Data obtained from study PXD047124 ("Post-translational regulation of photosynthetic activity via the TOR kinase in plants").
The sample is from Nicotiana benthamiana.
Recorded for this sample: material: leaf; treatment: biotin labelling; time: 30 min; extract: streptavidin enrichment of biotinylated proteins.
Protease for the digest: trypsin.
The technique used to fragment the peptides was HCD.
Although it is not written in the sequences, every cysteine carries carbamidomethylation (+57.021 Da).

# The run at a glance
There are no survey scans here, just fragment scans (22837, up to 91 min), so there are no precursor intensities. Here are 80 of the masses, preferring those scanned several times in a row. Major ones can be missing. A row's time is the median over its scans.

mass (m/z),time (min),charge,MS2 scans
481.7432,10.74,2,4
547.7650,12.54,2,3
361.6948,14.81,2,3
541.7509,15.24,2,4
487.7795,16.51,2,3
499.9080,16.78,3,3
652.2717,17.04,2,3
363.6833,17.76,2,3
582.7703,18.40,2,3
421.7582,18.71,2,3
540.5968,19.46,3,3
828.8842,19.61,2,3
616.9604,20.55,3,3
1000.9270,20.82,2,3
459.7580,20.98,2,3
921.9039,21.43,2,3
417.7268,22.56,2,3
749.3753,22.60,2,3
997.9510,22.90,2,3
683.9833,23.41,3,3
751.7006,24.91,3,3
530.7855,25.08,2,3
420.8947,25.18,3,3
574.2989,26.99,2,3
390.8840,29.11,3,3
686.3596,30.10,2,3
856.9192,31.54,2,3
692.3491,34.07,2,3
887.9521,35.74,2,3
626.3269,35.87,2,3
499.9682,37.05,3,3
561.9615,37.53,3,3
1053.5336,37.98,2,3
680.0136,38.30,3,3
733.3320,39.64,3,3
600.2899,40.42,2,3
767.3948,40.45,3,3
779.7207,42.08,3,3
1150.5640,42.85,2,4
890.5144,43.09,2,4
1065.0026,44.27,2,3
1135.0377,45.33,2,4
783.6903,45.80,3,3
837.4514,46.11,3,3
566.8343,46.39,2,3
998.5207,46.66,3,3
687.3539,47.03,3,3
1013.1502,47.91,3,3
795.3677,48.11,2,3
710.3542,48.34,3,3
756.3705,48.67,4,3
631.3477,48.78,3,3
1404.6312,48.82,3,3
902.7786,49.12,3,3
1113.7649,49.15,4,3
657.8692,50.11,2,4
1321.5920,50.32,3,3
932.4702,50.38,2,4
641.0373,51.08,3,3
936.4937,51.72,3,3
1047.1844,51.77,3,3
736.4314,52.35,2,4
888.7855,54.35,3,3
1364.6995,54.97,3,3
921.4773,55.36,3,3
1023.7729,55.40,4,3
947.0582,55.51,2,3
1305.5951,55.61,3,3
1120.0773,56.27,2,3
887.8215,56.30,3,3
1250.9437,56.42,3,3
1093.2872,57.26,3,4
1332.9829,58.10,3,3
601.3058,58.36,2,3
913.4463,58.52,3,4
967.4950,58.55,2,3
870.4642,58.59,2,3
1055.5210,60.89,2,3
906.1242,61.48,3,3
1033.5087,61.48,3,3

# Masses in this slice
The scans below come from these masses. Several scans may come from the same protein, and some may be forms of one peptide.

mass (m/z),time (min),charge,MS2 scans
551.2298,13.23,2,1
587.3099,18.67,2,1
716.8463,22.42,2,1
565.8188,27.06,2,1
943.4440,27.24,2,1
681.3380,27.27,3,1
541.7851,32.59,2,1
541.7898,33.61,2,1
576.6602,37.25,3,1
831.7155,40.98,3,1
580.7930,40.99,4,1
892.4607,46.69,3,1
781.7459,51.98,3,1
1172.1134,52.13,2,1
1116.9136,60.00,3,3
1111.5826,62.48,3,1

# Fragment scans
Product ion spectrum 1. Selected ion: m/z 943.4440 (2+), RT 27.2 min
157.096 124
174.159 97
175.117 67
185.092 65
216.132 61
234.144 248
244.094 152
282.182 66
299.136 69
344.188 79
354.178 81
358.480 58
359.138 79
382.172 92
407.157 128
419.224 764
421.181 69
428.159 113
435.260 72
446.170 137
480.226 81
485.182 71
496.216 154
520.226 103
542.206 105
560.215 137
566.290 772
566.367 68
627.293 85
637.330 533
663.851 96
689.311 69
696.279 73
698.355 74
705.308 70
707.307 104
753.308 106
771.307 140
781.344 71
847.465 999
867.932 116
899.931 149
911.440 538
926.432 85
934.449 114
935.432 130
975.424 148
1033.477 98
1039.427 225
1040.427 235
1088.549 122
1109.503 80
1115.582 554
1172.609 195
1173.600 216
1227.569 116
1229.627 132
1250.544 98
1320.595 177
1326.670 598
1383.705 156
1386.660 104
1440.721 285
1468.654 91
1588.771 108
Assignment: SPGGM[+15.9949]GGPGGPGNPLAFGQSK
Match confidence: high, 99%
From: ATP-dependent zinc metalloprotease FTSH, chloroplastic (LOC104219263, A0A1U7W0P9, Nicotiana sylvestris)
Peak identities: 847.465: y8, 566.290: y5, 419.224: y4, 1326.670: y14, 1115.582: y11, 911.440: parent-CH4SO++, 637.330: y6, 1440.721: y16, 234.144: y2, 1040.427: b13 isotope, 1039.427: b13, 1172.609: y12, 1320.595: b16, 1383.705: y15, 496.216: b7-CH4SO, 899.931: y20++, 975.424: b13-CH4SO, 771.307: b10, 560.215: b7, 446.170: b5, 1229.627: y13, 157.096: a2, 867.932: y20-CH4SO++, 934.449: parent-H2O++, 428.159: b5-H2O, 542.206: b7-H2O, 707.307: b10-CH4SO, 663.851: y14++, 382.172: b5-CH4SO, 344.188: y3-H2O, 359.138: PGGM[+15.9949] internal, 696.279: b9-H2O, 485.182: b6-H2O, 299.136: b4, 282.182: PLA internal, 185.092: b2, 216.132: y2-H2O

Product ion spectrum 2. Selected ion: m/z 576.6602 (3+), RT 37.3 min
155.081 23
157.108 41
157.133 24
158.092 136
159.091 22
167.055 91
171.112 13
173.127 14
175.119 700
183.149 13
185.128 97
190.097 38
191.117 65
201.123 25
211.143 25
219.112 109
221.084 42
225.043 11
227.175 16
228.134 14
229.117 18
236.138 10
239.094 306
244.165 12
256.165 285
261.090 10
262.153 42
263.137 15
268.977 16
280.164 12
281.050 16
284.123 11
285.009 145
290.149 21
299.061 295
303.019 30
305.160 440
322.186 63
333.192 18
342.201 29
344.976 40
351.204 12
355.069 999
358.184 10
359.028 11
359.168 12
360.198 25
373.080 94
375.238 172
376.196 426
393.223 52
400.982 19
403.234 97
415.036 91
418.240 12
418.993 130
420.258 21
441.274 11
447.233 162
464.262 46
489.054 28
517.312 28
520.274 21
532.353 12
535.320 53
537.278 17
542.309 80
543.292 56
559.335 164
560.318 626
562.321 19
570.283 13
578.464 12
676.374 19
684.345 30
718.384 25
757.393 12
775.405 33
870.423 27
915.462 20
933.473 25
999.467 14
Assignment: IDILVAGIGTGGTISGAGR
Match confidence: high, 99%
From: Cysteine synthase (LOC104219371, A0A1U7W303, Nicotiana sylvestris)
Peak identities: 175.119: y1, 560.318: y6, 447.233: y5, 158.092: y1-NH3, 542.309: y6-H2O, 543.292: y6-NH3, 157.108: y1-H2O, 775.405: y9, 342.201: b3, 718.384: y8, 933.473: y11, 201.123: a2, 360.198: y4, 915.462: y11-H2O, 229.117: b2, 228.134: VAG internal, 757.393: y9-H2O

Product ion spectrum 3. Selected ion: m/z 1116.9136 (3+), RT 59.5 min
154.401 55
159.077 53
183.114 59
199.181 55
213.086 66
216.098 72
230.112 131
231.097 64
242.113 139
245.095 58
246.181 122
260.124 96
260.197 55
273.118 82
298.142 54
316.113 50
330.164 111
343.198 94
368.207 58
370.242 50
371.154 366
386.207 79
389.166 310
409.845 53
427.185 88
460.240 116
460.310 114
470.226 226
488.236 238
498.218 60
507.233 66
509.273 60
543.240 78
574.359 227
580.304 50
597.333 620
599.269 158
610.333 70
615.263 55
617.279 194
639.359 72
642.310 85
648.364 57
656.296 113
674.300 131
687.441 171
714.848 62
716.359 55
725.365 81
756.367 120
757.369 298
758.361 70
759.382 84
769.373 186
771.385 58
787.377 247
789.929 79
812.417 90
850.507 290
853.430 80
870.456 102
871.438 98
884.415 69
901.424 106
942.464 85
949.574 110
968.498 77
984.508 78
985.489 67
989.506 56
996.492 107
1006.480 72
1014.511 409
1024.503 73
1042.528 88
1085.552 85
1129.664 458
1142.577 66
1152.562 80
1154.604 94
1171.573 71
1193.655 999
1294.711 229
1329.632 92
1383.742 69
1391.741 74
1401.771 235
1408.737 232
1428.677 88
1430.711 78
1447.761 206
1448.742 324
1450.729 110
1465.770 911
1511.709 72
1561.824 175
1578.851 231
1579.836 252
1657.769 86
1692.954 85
Assignment: SATEVEGLNIAEDVTQLIGNTPM[+15.9949]VYLNTIVK
Match confidence: high, 99%
From: Cysteine synthase (LOC104219371, A0A1U7W303, Nicotiana sylvestris)
Peak identities: 1193.655: y10, 1465.770: y13, 597.333: y10++, 1129.664: y10-CH4SO, 1014.511: b10, 371.154: b4-H2O, 1448.742: y13-NH3, 389.166: b4, 850.507: y7, 787.377: b8, 488.236: b5, 1401.771: y13-CH4SO, 1408.737: y12, 1578.851: y14, 1294.711: y11, 574.359: y5, 470.226: b5-H2O, 1447.761: y13-H2O, 617.279: b6, 769.373: b8-H2O, 1561.824: y14-NH3, 687.441: y6, 599.269: b6-H2O, 242.113: b3-H2O, 674.300: b7, 230.112: TQ internal, 246.181: y2, 460.240: a5, 460.310: y4, 656.296: b7-H2O, 330.164: TEV internal, 949.574: y8, 996.492: b10-H2O, 901.424: b9, 260.124: b3, 343.198: TQL internal, 1329.632: b13, 1428.677: b14, 1657.769: b16, 1085.552: b11, 273.118: GNT internal, 789.929: y14++, 1391.741: y12-NH3, 216.098: NT internal, 1511.709: b15-H2O, 884.415: b9-NH3, 213.086: TE-H2O internal, 231.097: TE internal, 245.095: PM[+15.9949] internal, 159.077: b2, 316.113: AED internal

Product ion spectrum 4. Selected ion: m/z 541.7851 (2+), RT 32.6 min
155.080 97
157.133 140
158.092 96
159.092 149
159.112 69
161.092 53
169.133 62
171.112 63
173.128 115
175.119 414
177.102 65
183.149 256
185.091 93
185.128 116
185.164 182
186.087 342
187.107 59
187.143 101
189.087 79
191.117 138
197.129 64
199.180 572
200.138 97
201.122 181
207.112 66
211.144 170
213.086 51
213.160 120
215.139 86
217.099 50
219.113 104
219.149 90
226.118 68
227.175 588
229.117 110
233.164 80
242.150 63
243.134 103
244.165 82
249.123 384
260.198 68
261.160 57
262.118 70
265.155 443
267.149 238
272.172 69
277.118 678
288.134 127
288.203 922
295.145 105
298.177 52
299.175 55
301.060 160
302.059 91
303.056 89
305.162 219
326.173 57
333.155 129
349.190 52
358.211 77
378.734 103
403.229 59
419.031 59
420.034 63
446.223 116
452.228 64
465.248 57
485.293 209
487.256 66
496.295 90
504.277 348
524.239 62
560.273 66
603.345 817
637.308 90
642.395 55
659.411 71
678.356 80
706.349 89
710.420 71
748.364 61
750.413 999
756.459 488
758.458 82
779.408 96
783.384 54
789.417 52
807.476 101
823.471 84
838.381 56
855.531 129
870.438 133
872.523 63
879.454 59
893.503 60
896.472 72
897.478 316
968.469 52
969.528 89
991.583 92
Assignment: GGAFFVTDLR
Match confidence: high, 99%
From: Zeaxanthin epoxidase, chloroplastic (LOC107763949, A0A1S3XDC8, Nicotiana tabacum)
Peak identities: 750.413: y6, 288.203: y2, 603.345: y5, 175.119: y1, 504.277: y4, 186.087: b3, 897.478: y7, 305.162: a4, 333.155: b4, 158.092: a3, 403.229: y3, 465.248: AFFV internal

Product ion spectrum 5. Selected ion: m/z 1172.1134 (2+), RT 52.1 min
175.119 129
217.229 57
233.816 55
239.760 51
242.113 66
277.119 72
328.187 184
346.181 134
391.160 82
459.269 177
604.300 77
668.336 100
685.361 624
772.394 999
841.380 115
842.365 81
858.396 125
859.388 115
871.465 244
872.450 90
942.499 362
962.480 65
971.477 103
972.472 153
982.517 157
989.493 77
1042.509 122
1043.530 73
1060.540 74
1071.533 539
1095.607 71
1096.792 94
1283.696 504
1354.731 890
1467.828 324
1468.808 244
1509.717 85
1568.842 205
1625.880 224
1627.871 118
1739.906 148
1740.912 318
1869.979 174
Assignment: VDLFENGTIAIVEAVSPELGNR
Match confidence: high, 99%
From: ATP-dependent zinc metalloprotease FTSH, chloroplastic (LOC104219263, A0A1U7W0P9, Nicotiana sylvestris)
Peak identities: 772.394: y7, 1354.731: y13, 685.361: y6, 1071.533: y10, 1283.696: y12, 942.499: y9, 1467.828: y14, 871.465: y8, 1625.880: y16, 1568.842: y15, 328.187: b3, 459.269: y4, 972.472: b9-NH3, 1739.906: y17, 346.181: y3, 175.119: y1, 858.396: b8-H2O, 1042.509: b10-H2O, 859.388: b8-NH3, 971.477: b9-H2O, 668.336: y6-NH3, 391.160: FEN internal, 604.300: b5, 989.493: b9, 1060.540: b10, 277.119: FE internal

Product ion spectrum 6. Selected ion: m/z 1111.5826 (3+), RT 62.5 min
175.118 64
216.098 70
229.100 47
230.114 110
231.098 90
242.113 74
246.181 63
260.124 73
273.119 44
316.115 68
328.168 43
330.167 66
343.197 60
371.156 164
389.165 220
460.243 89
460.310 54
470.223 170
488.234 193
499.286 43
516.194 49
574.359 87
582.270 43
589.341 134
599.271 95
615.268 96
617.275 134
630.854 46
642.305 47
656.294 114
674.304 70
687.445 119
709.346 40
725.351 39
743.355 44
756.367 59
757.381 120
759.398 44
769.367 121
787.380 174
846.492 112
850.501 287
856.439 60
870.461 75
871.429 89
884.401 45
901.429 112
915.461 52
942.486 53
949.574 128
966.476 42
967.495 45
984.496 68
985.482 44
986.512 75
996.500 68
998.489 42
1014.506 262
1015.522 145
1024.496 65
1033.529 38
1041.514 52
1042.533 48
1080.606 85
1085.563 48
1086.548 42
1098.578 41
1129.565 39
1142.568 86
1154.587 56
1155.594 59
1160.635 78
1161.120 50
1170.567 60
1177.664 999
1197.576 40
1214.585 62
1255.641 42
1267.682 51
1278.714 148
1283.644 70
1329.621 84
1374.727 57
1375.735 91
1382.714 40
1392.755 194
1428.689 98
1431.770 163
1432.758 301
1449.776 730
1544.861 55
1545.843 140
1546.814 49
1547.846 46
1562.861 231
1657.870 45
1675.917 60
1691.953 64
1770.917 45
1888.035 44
Against scan 3, the neutral mass is about 15.99 Da lighter. The peaks in common include that scan's b13, b14, y2, y4, y5, y6, y7 and y8. Shifted by that mass, divided by the ion's charge: that scan's y10 to 1177.664, y10++ to 589.341, y11 to 1278.714, y12 to 1392.755, y13 to 1449.776.
Assignment: SATEVEGLNIAEDVTQLIGNTPMVYLNTIVK
Match confidence: high, 99%
From: Cysteine synthase (LOC104219371, A0A1U7W303, Nicotiana sylvestris)
Peak identities: 1177.664: y10, 1449.776: y13, 1432.758: y13-NH3, 850.501: y7, 1014.506: b10, 1562.861: y14, 389.165: b4, 1392.755: y12, 488.234: b5, 787.380: b8, 470.223: b5-H2O, 371.156: b4-H2O, 1431.770: y13-H2O, 1278.714: y11, 1545.843: y14-NH3, 617.275: b6, 589.341: y10++, 949.574: y8, 769.367: b8-H2O, 687.445: y6, 656.294: b7-H2O, 901.429: b9, 230.114: TQ internal, 1428.689: b14, 599.271: b6-H2O, 1375.735: y12-NH3, 231.098: TE internal, 460.243: a5, 574.359: y5, 1080.606: y9, 1329.621: b13, 1160.635: y10-NH3, 986.512: a10, 242.113: b3-H2O, 260.124: b3, 674.304: b7, 216.098: NT internal, 316.115: AED internal, 996.500: b10-H2O, 330.167: TEV internal, 246.181: y2, 1214.585: b12, 1675.917: y15, 343.197: TQL internal, 1374.727: y12-H2O, 1544.861: y14-H2O, 460.310: y4, 1085.563: b11, 229.100: PM internal, 630.854: y11-H2O++, 884.401: b9-NH3, 273.119: GNT internal, 1888.035: y17-NH3, 328.168: PMV internal, 1197.576: b12-NH3

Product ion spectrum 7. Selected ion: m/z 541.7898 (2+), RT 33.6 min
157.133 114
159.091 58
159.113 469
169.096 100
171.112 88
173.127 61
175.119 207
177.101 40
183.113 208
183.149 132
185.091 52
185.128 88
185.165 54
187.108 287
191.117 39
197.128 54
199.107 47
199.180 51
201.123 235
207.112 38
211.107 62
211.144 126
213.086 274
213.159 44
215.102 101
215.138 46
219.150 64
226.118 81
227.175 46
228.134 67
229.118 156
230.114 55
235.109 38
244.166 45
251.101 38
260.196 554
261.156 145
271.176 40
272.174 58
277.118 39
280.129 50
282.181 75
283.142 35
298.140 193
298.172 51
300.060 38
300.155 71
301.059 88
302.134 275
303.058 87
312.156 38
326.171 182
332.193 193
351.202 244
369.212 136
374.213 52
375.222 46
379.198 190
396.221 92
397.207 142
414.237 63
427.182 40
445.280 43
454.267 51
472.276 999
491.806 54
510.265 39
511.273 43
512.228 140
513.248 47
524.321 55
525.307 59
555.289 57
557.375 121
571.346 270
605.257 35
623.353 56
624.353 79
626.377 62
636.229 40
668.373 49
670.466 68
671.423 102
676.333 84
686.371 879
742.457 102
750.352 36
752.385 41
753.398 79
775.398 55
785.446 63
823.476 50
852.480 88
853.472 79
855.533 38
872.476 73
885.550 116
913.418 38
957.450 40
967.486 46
Assignment: [-17.0265]-QVSVDVPDIK
Match confidence: high, 99%
From: ATP-dependent zinc metalloprotease FTSH, chloroplastic (LOC104219263, A0A1U7W0P9, Nicotiana sylvestris)
Peak identities: 472.276: y4, 686.371: y6, 260.196: y2, 302.134: SVD internal, 571.346: y5, 183.113: a2, 298.140: b3, 379.198: b4-H2O, 326.171: PDI internal, 397.207: b4, 512.228: b5, 369.212: a4, 872.476: y8, 785.446: y7, 211.107: b2, 454.267: y4-H2O, 280.129: b3-H2O, 375.222: y3, 427.182: DVPD internal, 312.156: DVP internal

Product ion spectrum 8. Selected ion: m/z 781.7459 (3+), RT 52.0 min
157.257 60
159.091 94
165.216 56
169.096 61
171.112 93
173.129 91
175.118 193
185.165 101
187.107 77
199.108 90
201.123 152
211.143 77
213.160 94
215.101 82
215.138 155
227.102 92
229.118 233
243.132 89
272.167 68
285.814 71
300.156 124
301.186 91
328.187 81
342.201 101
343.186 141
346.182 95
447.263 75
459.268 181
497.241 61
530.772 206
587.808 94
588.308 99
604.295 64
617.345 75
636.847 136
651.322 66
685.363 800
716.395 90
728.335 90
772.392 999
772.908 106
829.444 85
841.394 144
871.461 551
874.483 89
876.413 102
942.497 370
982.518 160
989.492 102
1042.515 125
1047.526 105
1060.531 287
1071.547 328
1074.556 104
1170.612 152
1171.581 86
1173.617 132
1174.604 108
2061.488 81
The same neutral mass as scan 5, at another charge and at about the same time. Shared peaks include scan 5's y1, y3, y4, y6, y7, y8, y9 and y10.
Assignment: VDLFENGTIAIVEAVSPELGNR
Match confidence: high, 99%
From: ATP-dependent zinc metalloprotease FTSH, chloroplastic (LOC104219263, A0A1U7W0P9, Nicotiana sylvestris)
Peak identities: 772.392: y7, 685.363: y6, 871.461: y8, 942.497: y9, 1071.547: y10, 1060.531: b10, 229.118: DL internal, 175.118: y1, 459.268: y4, 215.138: TI internal, 201.123: DL-CO internal, 1170.612: y11, 343.186: y6++, 1173.617: b11, 1042.515: b10-H2O, 300.156: VEA internal, 989.492: b9, 876.413: b8, 342.201: IVE internal, 185.165: IV-CO internal, 588.308: y5, 346.182: y3, 213.160: IV internal, 171.112: AV internal, 227.102: PE internal, 199.108: PE-CO internal, 243.132: EL internal, 215.101: b2, 328.187: b3, 187.107: a2, 604.295: b5

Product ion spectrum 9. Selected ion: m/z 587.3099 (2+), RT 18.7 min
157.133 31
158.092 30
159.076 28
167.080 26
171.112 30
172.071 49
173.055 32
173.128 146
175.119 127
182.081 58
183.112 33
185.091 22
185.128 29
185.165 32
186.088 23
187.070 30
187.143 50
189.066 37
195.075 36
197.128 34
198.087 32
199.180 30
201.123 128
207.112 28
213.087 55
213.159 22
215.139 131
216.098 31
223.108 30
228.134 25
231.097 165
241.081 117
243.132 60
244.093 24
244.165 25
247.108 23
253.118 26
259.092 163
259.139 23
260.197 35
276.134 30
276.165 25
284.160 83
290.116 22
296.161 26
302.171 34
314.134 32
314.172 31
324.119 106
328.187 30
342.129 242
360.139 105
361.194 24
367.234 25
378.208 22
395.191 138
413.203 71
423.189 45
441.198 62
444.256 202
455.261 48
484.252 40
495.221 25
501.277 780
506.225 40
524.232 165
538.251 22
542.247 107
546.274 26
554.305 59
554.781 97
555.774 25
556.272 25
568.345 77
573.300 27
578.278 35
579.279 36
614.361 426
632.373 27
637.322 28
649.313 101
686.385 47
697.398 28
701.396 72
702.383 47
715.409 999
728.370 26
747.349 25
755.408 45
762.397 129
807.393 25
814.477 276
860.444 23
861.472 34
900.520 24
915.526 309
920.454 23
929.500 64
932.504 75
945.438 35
Assignment: EETVTLGPATR
Match confidence: high, 99%
From: 40S ribosomal protein S14-2 (LOC104234655, A0A1U7X6S8, Nicotiana sylvestris)
Peak identities: 715.409: y7, 501.277: y5, 614.361: y6, 915.526: y9, 814.477: y8, 342.129: b3-H2O, 444.256: y4, 231.097: a2, 259.092: b2, 173.128: TV-CO internal, 215.139: TL internal, 201.123: TV internal, 175.119: y1, 241.081: b2-H2O, 542.247: b5-H2O, 360.139: b3, 284.160: TVT-H2O internal, 441.198: b4-H2O, 187.143: TL-CO internal, 484.252: y5-NH3, 302.171: TVT internal, 197.128: TL-H2O internal, 183.112: TV-H2O internal, 158.092: y1-NH3, 171.112: LG internal, 697.398: y7-H2O, 276.165: y2, 259.139: y2-NH3

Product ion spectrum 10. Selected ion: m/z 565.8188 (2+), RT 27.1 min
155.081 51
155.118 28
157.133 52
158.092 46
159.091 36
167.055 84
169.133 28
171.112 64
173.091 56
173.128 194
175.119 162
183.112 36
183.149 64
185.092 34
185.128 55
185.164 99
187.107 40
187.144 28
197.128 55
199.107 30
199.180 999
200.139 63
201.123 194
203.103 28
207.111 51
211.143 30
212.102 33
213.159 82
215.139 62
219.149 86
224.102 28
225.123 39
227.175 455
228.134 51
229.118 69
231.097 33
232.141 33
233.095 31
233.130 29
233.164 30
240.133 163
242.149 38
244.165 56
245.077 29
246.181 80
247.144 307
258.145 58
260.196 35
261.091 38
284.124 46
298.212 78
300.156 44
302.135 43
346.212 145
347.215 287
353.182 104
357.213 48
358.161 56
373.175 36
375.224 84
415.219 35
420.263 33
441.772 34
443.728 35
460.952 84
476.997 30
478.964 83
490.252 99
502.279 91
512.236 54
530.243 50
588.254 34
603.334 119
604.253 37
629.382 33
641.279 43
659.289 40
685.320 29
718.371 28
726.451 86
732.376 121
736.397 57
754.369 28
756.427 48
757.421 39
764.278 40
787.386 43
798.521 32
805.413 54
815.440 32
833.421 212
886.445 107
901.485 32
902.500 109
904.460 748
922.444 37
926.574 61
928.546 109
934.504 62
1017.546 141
Assignment: LLATELDEKV
Match confidence: high, 99%
From: UDP-galactose transporter 2-like (LOC104244265, A0A1U7Y7P1, Nicotiana sylvestris)
Peak identities: 199.180: a2, 904.460: y8, 227.175: b2, 833.421: y7, 1017.546: y9, 732.376: y6, 603.334: y5, 886.445: y8-H2O, 490.252: y4, 375.224: y3, 246.181: y2, 298.212: b3, 358.161: ELD internal, 357.213: y3-H2O, 284.124: ATE-H2O internal, 302.135: ATE internal, 443.728: y8-H2O++, 415.219: LATE internal

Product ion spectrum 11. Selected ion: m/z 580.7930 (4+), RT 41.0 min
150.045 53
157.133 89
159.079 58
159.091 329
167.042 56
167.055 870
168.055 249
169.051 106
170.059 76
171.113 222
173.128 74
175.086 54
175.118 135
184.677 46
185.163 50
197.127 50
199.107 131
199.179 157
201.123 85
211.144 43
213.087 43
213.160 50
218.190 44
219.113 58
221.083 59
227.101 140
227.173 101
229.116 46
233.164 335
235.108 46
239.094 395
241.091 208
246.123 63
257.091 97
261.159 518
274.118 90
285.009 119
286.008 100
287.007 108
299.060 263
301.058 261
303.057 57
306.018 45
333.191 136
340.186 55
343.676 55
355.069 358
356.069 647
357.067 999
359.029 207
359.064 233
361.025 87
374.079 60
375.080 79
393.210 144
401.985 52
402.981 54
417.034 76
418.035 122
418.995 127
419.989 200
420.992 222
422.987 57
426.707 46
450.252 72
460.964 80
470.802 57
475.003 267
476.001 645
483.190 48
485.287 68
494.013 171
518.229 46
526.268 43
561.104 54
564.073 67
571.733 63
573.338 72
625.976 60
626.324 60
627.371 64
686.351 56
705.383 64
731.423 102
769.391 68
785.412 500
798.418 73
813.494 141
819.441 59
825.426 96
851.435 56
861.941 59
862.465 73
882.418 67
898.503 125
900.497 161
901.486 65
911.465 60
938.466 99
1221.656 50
Assignment: unassigned

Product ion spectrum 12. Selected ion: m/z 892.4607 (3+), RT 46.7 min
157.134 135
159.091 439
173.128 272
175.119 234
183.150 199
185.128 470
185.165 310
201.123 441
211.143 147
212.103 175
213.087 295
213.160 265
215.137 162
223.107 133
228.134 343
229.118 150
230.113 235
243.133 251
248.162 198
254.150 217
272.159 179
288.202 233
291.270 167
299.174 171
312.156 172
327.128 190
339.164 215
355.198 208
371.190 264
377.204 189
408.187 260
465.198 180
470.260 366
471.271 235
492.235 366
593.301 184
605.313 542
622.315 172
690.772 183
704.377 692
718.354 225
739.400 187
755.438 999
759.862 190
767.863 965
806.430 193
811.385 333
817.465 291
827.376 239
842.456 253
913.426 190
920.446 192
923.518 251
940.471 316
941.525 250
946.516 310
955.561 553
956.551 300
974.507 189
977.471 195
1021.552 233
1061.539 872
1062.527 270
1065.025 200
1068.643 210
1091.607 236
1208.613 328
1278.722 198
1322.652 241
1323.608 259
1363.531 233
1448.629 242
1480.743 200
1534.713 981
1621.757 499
Assignment: LASTPSSVVVLSPDNFDEIVLDETK
Match confidence: low, 50%
Also possible: IASTPSSVVVLSPDNFDEIVLDETK, low, 50%
Leucine and isoleucine cannot be told apart here.
From: protein disulfide-isomerase (LOC104210357, A0A1U7UN03, Nicotiana sylvestris)
Peak identities (top candidate): 1534.713: y13, 767.863: y13++, 1061.539: y9, 704.377: y6, 605.313: y5, 1621.757: y14, 185.128: b2, 201.123: LS internal, 470.260: b5, 492.235: y4, 811.385: y14++, 1208.613: y10, 185.165: VL-CO internal, 946.516: y8, 213.087: PD internal, 817.465: y7, 173.128: LS-CO internal, 213.160: VL internal, 371.190: PSSV internal, 842.456: b9, 243.133: EI internal, 923.518: b10-H2O, 941.525: b10, 1322.652: y11, 254.150: b3-H2O, 355.198: b4-H2O, 248.162: y2, 327.128: PDN internal, 377.204: y3, 272.159: b3, 215.137: EI-CO internal, 229.118: LD internal, 157.134: a2

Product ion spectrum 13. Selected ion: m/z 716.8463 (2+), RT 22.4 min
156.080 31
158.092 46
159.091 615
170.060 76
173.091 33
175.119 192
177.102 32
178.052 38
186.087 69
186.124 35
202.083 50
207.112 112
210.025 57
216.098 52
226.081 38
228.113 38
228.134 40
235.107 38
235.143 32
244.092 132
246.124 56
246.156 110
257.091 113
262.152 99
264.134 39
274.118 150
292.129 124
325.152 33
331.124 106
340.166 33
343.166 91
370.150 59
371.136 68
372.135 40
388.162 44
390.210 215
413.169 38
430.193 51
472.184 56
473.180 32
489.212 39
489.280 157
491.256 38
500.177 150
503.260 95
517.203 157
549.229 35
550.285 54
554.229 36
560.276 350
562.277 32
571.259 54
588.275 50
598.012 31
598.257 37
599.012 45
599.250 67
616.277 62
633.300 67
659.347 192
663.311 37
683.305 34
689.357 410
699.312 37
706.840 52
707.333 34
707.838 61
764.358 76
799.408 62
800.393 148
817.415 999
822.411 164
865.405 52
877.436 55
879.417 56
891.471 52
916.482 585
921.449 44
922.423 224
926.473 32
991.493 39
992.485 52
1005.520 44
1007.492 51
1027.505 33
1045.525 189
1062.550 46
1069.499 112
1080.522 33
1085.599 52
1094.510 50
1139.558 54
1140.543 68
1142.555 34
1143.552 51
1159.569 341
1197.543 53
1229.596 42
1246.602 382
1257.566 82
Assignment: WSNEVQEAVQSR
Match confidence: high, 99%
From: Coatomer subunit gamma (LOC104246704, A0A1U7YPW1, Nicotiana sylvestris)
Peak identities: 817.415: y7, 159.091: Imm-W, 916.482: y8, 689.357: y6, 1246.602: y11, 1159.569: y10, 390.210: y3, 175.119: y1, 1045.525: y9, 517.203: b4, 489.280: y4, 500.177: b4-NH3, 274.118: b2, 800.393: y7-NH3, 244.092: NE internal, 331.124: SNE internal, 262.152: y2, 371.136: b3-NH3, 599.250: b5-NH3, 616.277: b5, 799.408: y7-H2O, 707.838: parent-H2O++, 370.150: b3-H2O, 246.124: a2, 216.098: QS internal, 430.193: SNEV internal, 588.275: a5, 202.083: SN internal, 158.092: y1-NH3, 388.162: b3, 228.134: VQ internal, 489.212: a4, 226.081: NE-H2O internal, 598.257: b5-H2O
Likely also present: SFGAFGTTGDTNTR, charge 2, m/z 716.33; its peaks: 235.107: b2, 292.129: b3, 491.256: y4, 764.358: y7, 865.405: y8, 922.423: y9, 1197.543: y12

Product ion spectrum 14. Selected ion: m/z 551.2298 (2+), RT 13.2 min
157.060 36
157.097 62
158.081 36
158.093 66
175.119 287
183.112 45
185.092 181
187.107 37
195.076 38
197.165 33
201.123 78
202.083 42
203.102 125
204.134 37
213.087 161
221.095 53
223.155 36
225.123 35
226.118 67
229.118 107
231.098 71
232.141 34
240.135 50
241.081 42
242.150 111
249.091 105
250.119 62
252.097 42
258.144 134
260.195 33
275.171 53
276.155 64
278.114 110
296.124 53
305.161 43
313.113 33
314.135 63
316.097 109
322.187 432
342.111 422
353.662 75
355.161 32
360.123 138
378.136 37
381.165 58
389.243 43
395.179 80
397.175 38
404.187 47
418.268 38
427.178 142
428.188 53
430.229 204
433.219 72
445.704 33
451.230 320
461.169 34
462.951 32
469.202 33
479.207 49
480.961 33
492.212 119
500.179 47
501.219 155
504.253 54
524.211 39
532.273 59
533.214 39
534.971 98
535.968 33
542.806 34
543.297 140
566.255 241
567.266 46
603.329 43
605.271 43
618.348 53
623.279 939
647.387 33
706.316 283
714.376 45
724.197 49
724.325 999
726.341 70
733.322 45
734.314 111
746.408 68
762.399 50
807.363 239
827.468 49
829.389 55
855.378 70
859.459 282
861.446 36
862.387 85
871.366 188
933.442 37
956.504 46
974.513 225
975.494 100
Assignment: ETM[+15.9949]TGDEFR
Match confidence: high, 99%
From: ATP-dependent zinc metalloprotease FTSH, chloroplastic (LOC104219263, A0A1U7W0P9, Nicotiana sylvestris)
Peak identities: 724.325: y6, 623.279: y5, 322.187: y2, 451.230: y3, 175.119: y1, 706.316: y6-H2O, 566.255: y4, 807.363: y7-CH4SO, 871.366: y7, 213.087: b2-H2O, 427.178: y7-H2O++, 360.123: b3-H2O, 203.102: a2, 249.091: TM[+15.9949] internal, 353.662: y6-H2O++, 433.219: y3-H2O, 231.098: b2, 158.093: y1-NH3, 314.135: b3-CH4SO, 221.095: TM[+15.9949]-CO internal, 305.161: y2-NH3, 605.271: y5-H2O, 378.136: b3, 461.169: b4-H2O
Likely also present: KDIQTQLEK, charge 2, m/z 551.81; its peaks: 276.155: y2, 389.243: y3, 618.348: y5, 714.376: b6, 746.408: y6, 827.468: b7, 956.504: b8, 974.513: y8

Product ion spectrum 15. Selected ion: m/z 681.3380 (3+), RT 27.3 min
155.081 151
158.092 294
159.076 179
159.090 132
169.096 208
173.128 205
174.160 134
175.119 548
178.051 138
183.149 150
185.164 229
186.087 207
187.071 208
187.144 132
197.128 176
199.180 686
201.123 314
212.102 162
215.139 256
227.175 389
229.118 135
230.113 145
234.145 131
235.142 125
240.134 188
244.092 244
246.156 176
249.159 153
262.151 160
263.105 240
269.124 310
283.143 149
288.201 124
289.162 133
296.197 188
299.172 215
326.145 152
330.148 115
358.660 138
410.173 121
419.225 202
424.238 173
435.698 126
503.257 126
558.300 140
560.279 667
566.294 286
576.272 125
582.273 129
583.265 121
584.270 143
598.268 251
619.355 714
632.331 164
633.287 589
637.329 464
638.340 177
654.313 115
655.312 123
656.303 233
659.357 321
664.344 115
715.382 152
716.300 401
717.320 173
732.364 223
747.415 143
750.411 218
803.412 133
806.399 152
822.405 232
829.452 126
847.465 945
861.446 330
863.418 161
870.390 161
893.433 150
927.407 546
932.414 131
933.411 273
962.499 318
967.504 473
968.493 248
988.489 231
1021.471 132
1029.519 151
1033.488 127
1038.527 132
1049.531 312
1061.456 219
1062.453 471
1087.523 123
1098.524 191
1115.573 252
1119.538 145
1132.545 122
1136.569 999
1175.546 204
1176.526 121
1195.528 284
Compared with scan 1, the neutral mass is about 156.12 Da heavier. Shared peaks include scan 1's y2, y4, y5, y6, y8 and y11. Moved by the same mass: scan 1's b10 to 927.407 (b11 here), b13 to 1195.528 (b14 here).
Assignment: RSPGGM[+15.9949]GGPGGPGNPLAFGQSK
Match confidence: fairly high, 90%
From: ATP-dependent zinc metalloprotease FTSH, chloroplastic (LOC104219263, A0A1U7W0P9, Nicotiana sylvestris)
Peak identities: 847.465: y8, 927.407: b11, 637.329: y6, 269.124: PGN internal, 566.294: y5, 1195.528: b14, 1115.573: y11, 598.268: b14++, 750.411: y7, 419.225: y4, 424.238: y8++, 212.102: PGG internal, 870.390: b10, 326.145: GPGN internal, 558.300: y11++, 358.660: b8++, 234.145: y2, 435.698: b10++, 829.452: y8-H2O, 330.148: b7++

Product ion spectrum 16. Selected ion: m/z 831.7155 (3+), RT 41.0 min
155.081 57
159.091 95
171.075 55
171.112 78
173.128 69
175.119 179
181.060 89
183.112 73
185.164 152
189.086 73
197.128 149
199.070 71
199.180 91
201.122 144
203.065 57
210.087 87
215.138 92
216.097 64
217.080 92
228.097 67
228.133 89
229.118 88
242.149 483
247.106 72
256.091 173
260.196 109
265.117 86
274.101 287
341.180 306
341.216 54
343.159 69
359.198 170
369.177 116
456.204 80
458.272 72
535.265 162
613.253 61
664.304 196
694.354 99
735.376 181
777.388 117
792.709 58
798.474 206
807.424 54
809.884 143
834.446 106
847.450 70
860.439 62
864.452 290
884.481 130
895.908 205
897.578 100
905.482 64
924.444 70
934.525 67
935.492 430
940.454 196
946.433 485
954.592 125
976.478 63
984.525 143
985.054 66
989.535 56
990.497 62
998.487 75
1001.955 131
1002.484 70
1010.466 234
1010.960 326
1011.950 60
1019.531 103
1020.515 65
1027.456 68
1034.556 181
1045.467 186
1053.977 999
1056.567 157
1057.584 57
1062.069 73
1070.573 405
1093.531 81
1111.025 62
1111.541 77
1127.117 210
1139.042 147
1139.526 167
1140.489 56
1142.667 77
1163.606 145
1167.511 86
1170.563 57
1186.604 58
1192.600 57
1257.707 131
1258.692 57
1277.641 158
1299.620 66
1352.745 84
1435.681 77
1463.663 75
Assignment: ESGISQTGDRPFYDYLESCLR
Match confidence: high, 99%
From: Coatomer subunit gamma (LOC104246704, A0A1U7YPW1, Nicotiana sylvestris)
Peak identities: 1053.977: y17++, 946.433: y15++, 1010.960: y16++ isotope, 274.101: b3, 1010.466: y16++, 895.908: y14++, 664.304: y5, 940.454: y7, 1045.467: y17-NH3++, 175.119: y1, 256.091: b3-H2O, 535.265: y4, 1139.042: y19++, 809.884: y12++, 1001.955: y16-NH3++, 777.388: y6, 369.177: b4-H2O, 217.080: b2, 456.204: b5-H2O, 189.086: a2, 199.070: b2-H2O
Likely also present: AAVIGDTVGDPLKDTSGPSLNILIK, charge 3, m/z 832.13; its peaks: 242.149: b3, 260.196: y2, 897.578: y8, 954.592: y9, 1142.667: y11, 1257.707: y12

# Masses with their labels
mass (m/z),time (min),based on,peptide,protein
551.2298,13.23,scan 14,ETM[+15.9949]TGDEFR,"ATP-dependent zinc metalloprotease FTSH, chloroplastic (A0A1U7W0P9)"
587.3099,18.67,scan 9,EETVTLGPATR,40S ribosomal protein S14-2 (A0A1U7X6S8)
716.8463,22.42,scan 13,WSNEVQEAVQSR,Coatomer subunit gamma (A0A1U7YPW1)
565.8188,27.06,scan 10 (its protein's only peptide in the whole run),LLATELDEKV,UDP-galactose transporter 2-like (A0A1U7Y7P1) (rests on one peptide)
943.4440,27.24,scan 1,SPGGM[+15.9949]GGPGGPGNPLAFGQSK,"ATP-dependent zinc metalloprotease FTSH, chloroplastic (A0A1U7W0P9)"
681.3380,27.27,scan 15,RSPGGM[+15.9949]GGPGGPGNPLAFGQSK,"ATP-dependent zinc metalloprotease FTSH, chloroplastic (A0A1U7W0P9)"
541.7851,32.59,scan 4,GGAFFVTDLR,"Zeaxanthin epoxidase, chloroplastic (A0A1S3XDC8)"
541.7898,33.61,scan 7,[-17.0265]-QVSVDVPDIK,"ATP-dependent zinc metalloprotease FTSH, chloroplastic (A0A1U7W0P9)"
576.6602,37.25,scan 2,IDILVAGIGTGGTISGAGR,Cysteine synthase (A0A1U7W303)
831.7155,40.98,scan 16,ESGISQTGDRPFYDYLESCLR,Coatomer subunit gamma (A0A1U7YPW1)
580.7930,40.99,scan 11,unlabelled,-
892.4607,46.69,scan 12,LASTPSSVVVLSPDNFDEIVLDETK (I or L uncertain),protein disulfide-isomerase (A0A1U7UN03)
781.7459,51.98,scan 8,VDLFENGTIAIVEAVSPELGNR,"ATP-dependent zinc metalloprotease FTSH, chloroplastic (A0A1U7W0P9)"
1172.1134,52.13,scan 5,VDLFENGTIAIVEAVSPELGNR,"ATP-dependent zinc metalloprotease FTSH, chloroplastic (A0A1U7W0P9)"
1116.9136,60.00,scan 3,SATEVEGLNIAEDVTQLIGNTPM[+15.9949]VYLNTIVK,Cysteine synthase (A0A1U7W303)
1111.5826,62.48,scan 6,SATEVEGLNIAEDVTQLIGNTPMVYLNTIVK,Cysteine synthase (A0A1U7W303)

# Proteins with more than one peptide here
- Scans 1, 5, 7, 8, 14 and 15: 5 peptides of ATP-dependent zinc metalloprotease FTSH, chloroplastic (LOC104219263, A0A1U7W0P9, Nicotiana sylvestris). These scans cover residues 113-134, 196-217, 395-404 and 660-668 of its 693 residues.
- Scans 2, 3 and 6: 2 peptides of Cysteine synthase (LOC104219371, A0A1U7W303, Nicotiana sylvestris). These scans cover residues 61-91 and 238-256 of its 387 residues.
- Scans 13 and 16: 2 peptides of Coatomer subunit gamma (LOC104246704, A0A1U7YPW1, Nicotiana sylvestris). These scans cover residues 179-190 and 244-264 of its 886 residues.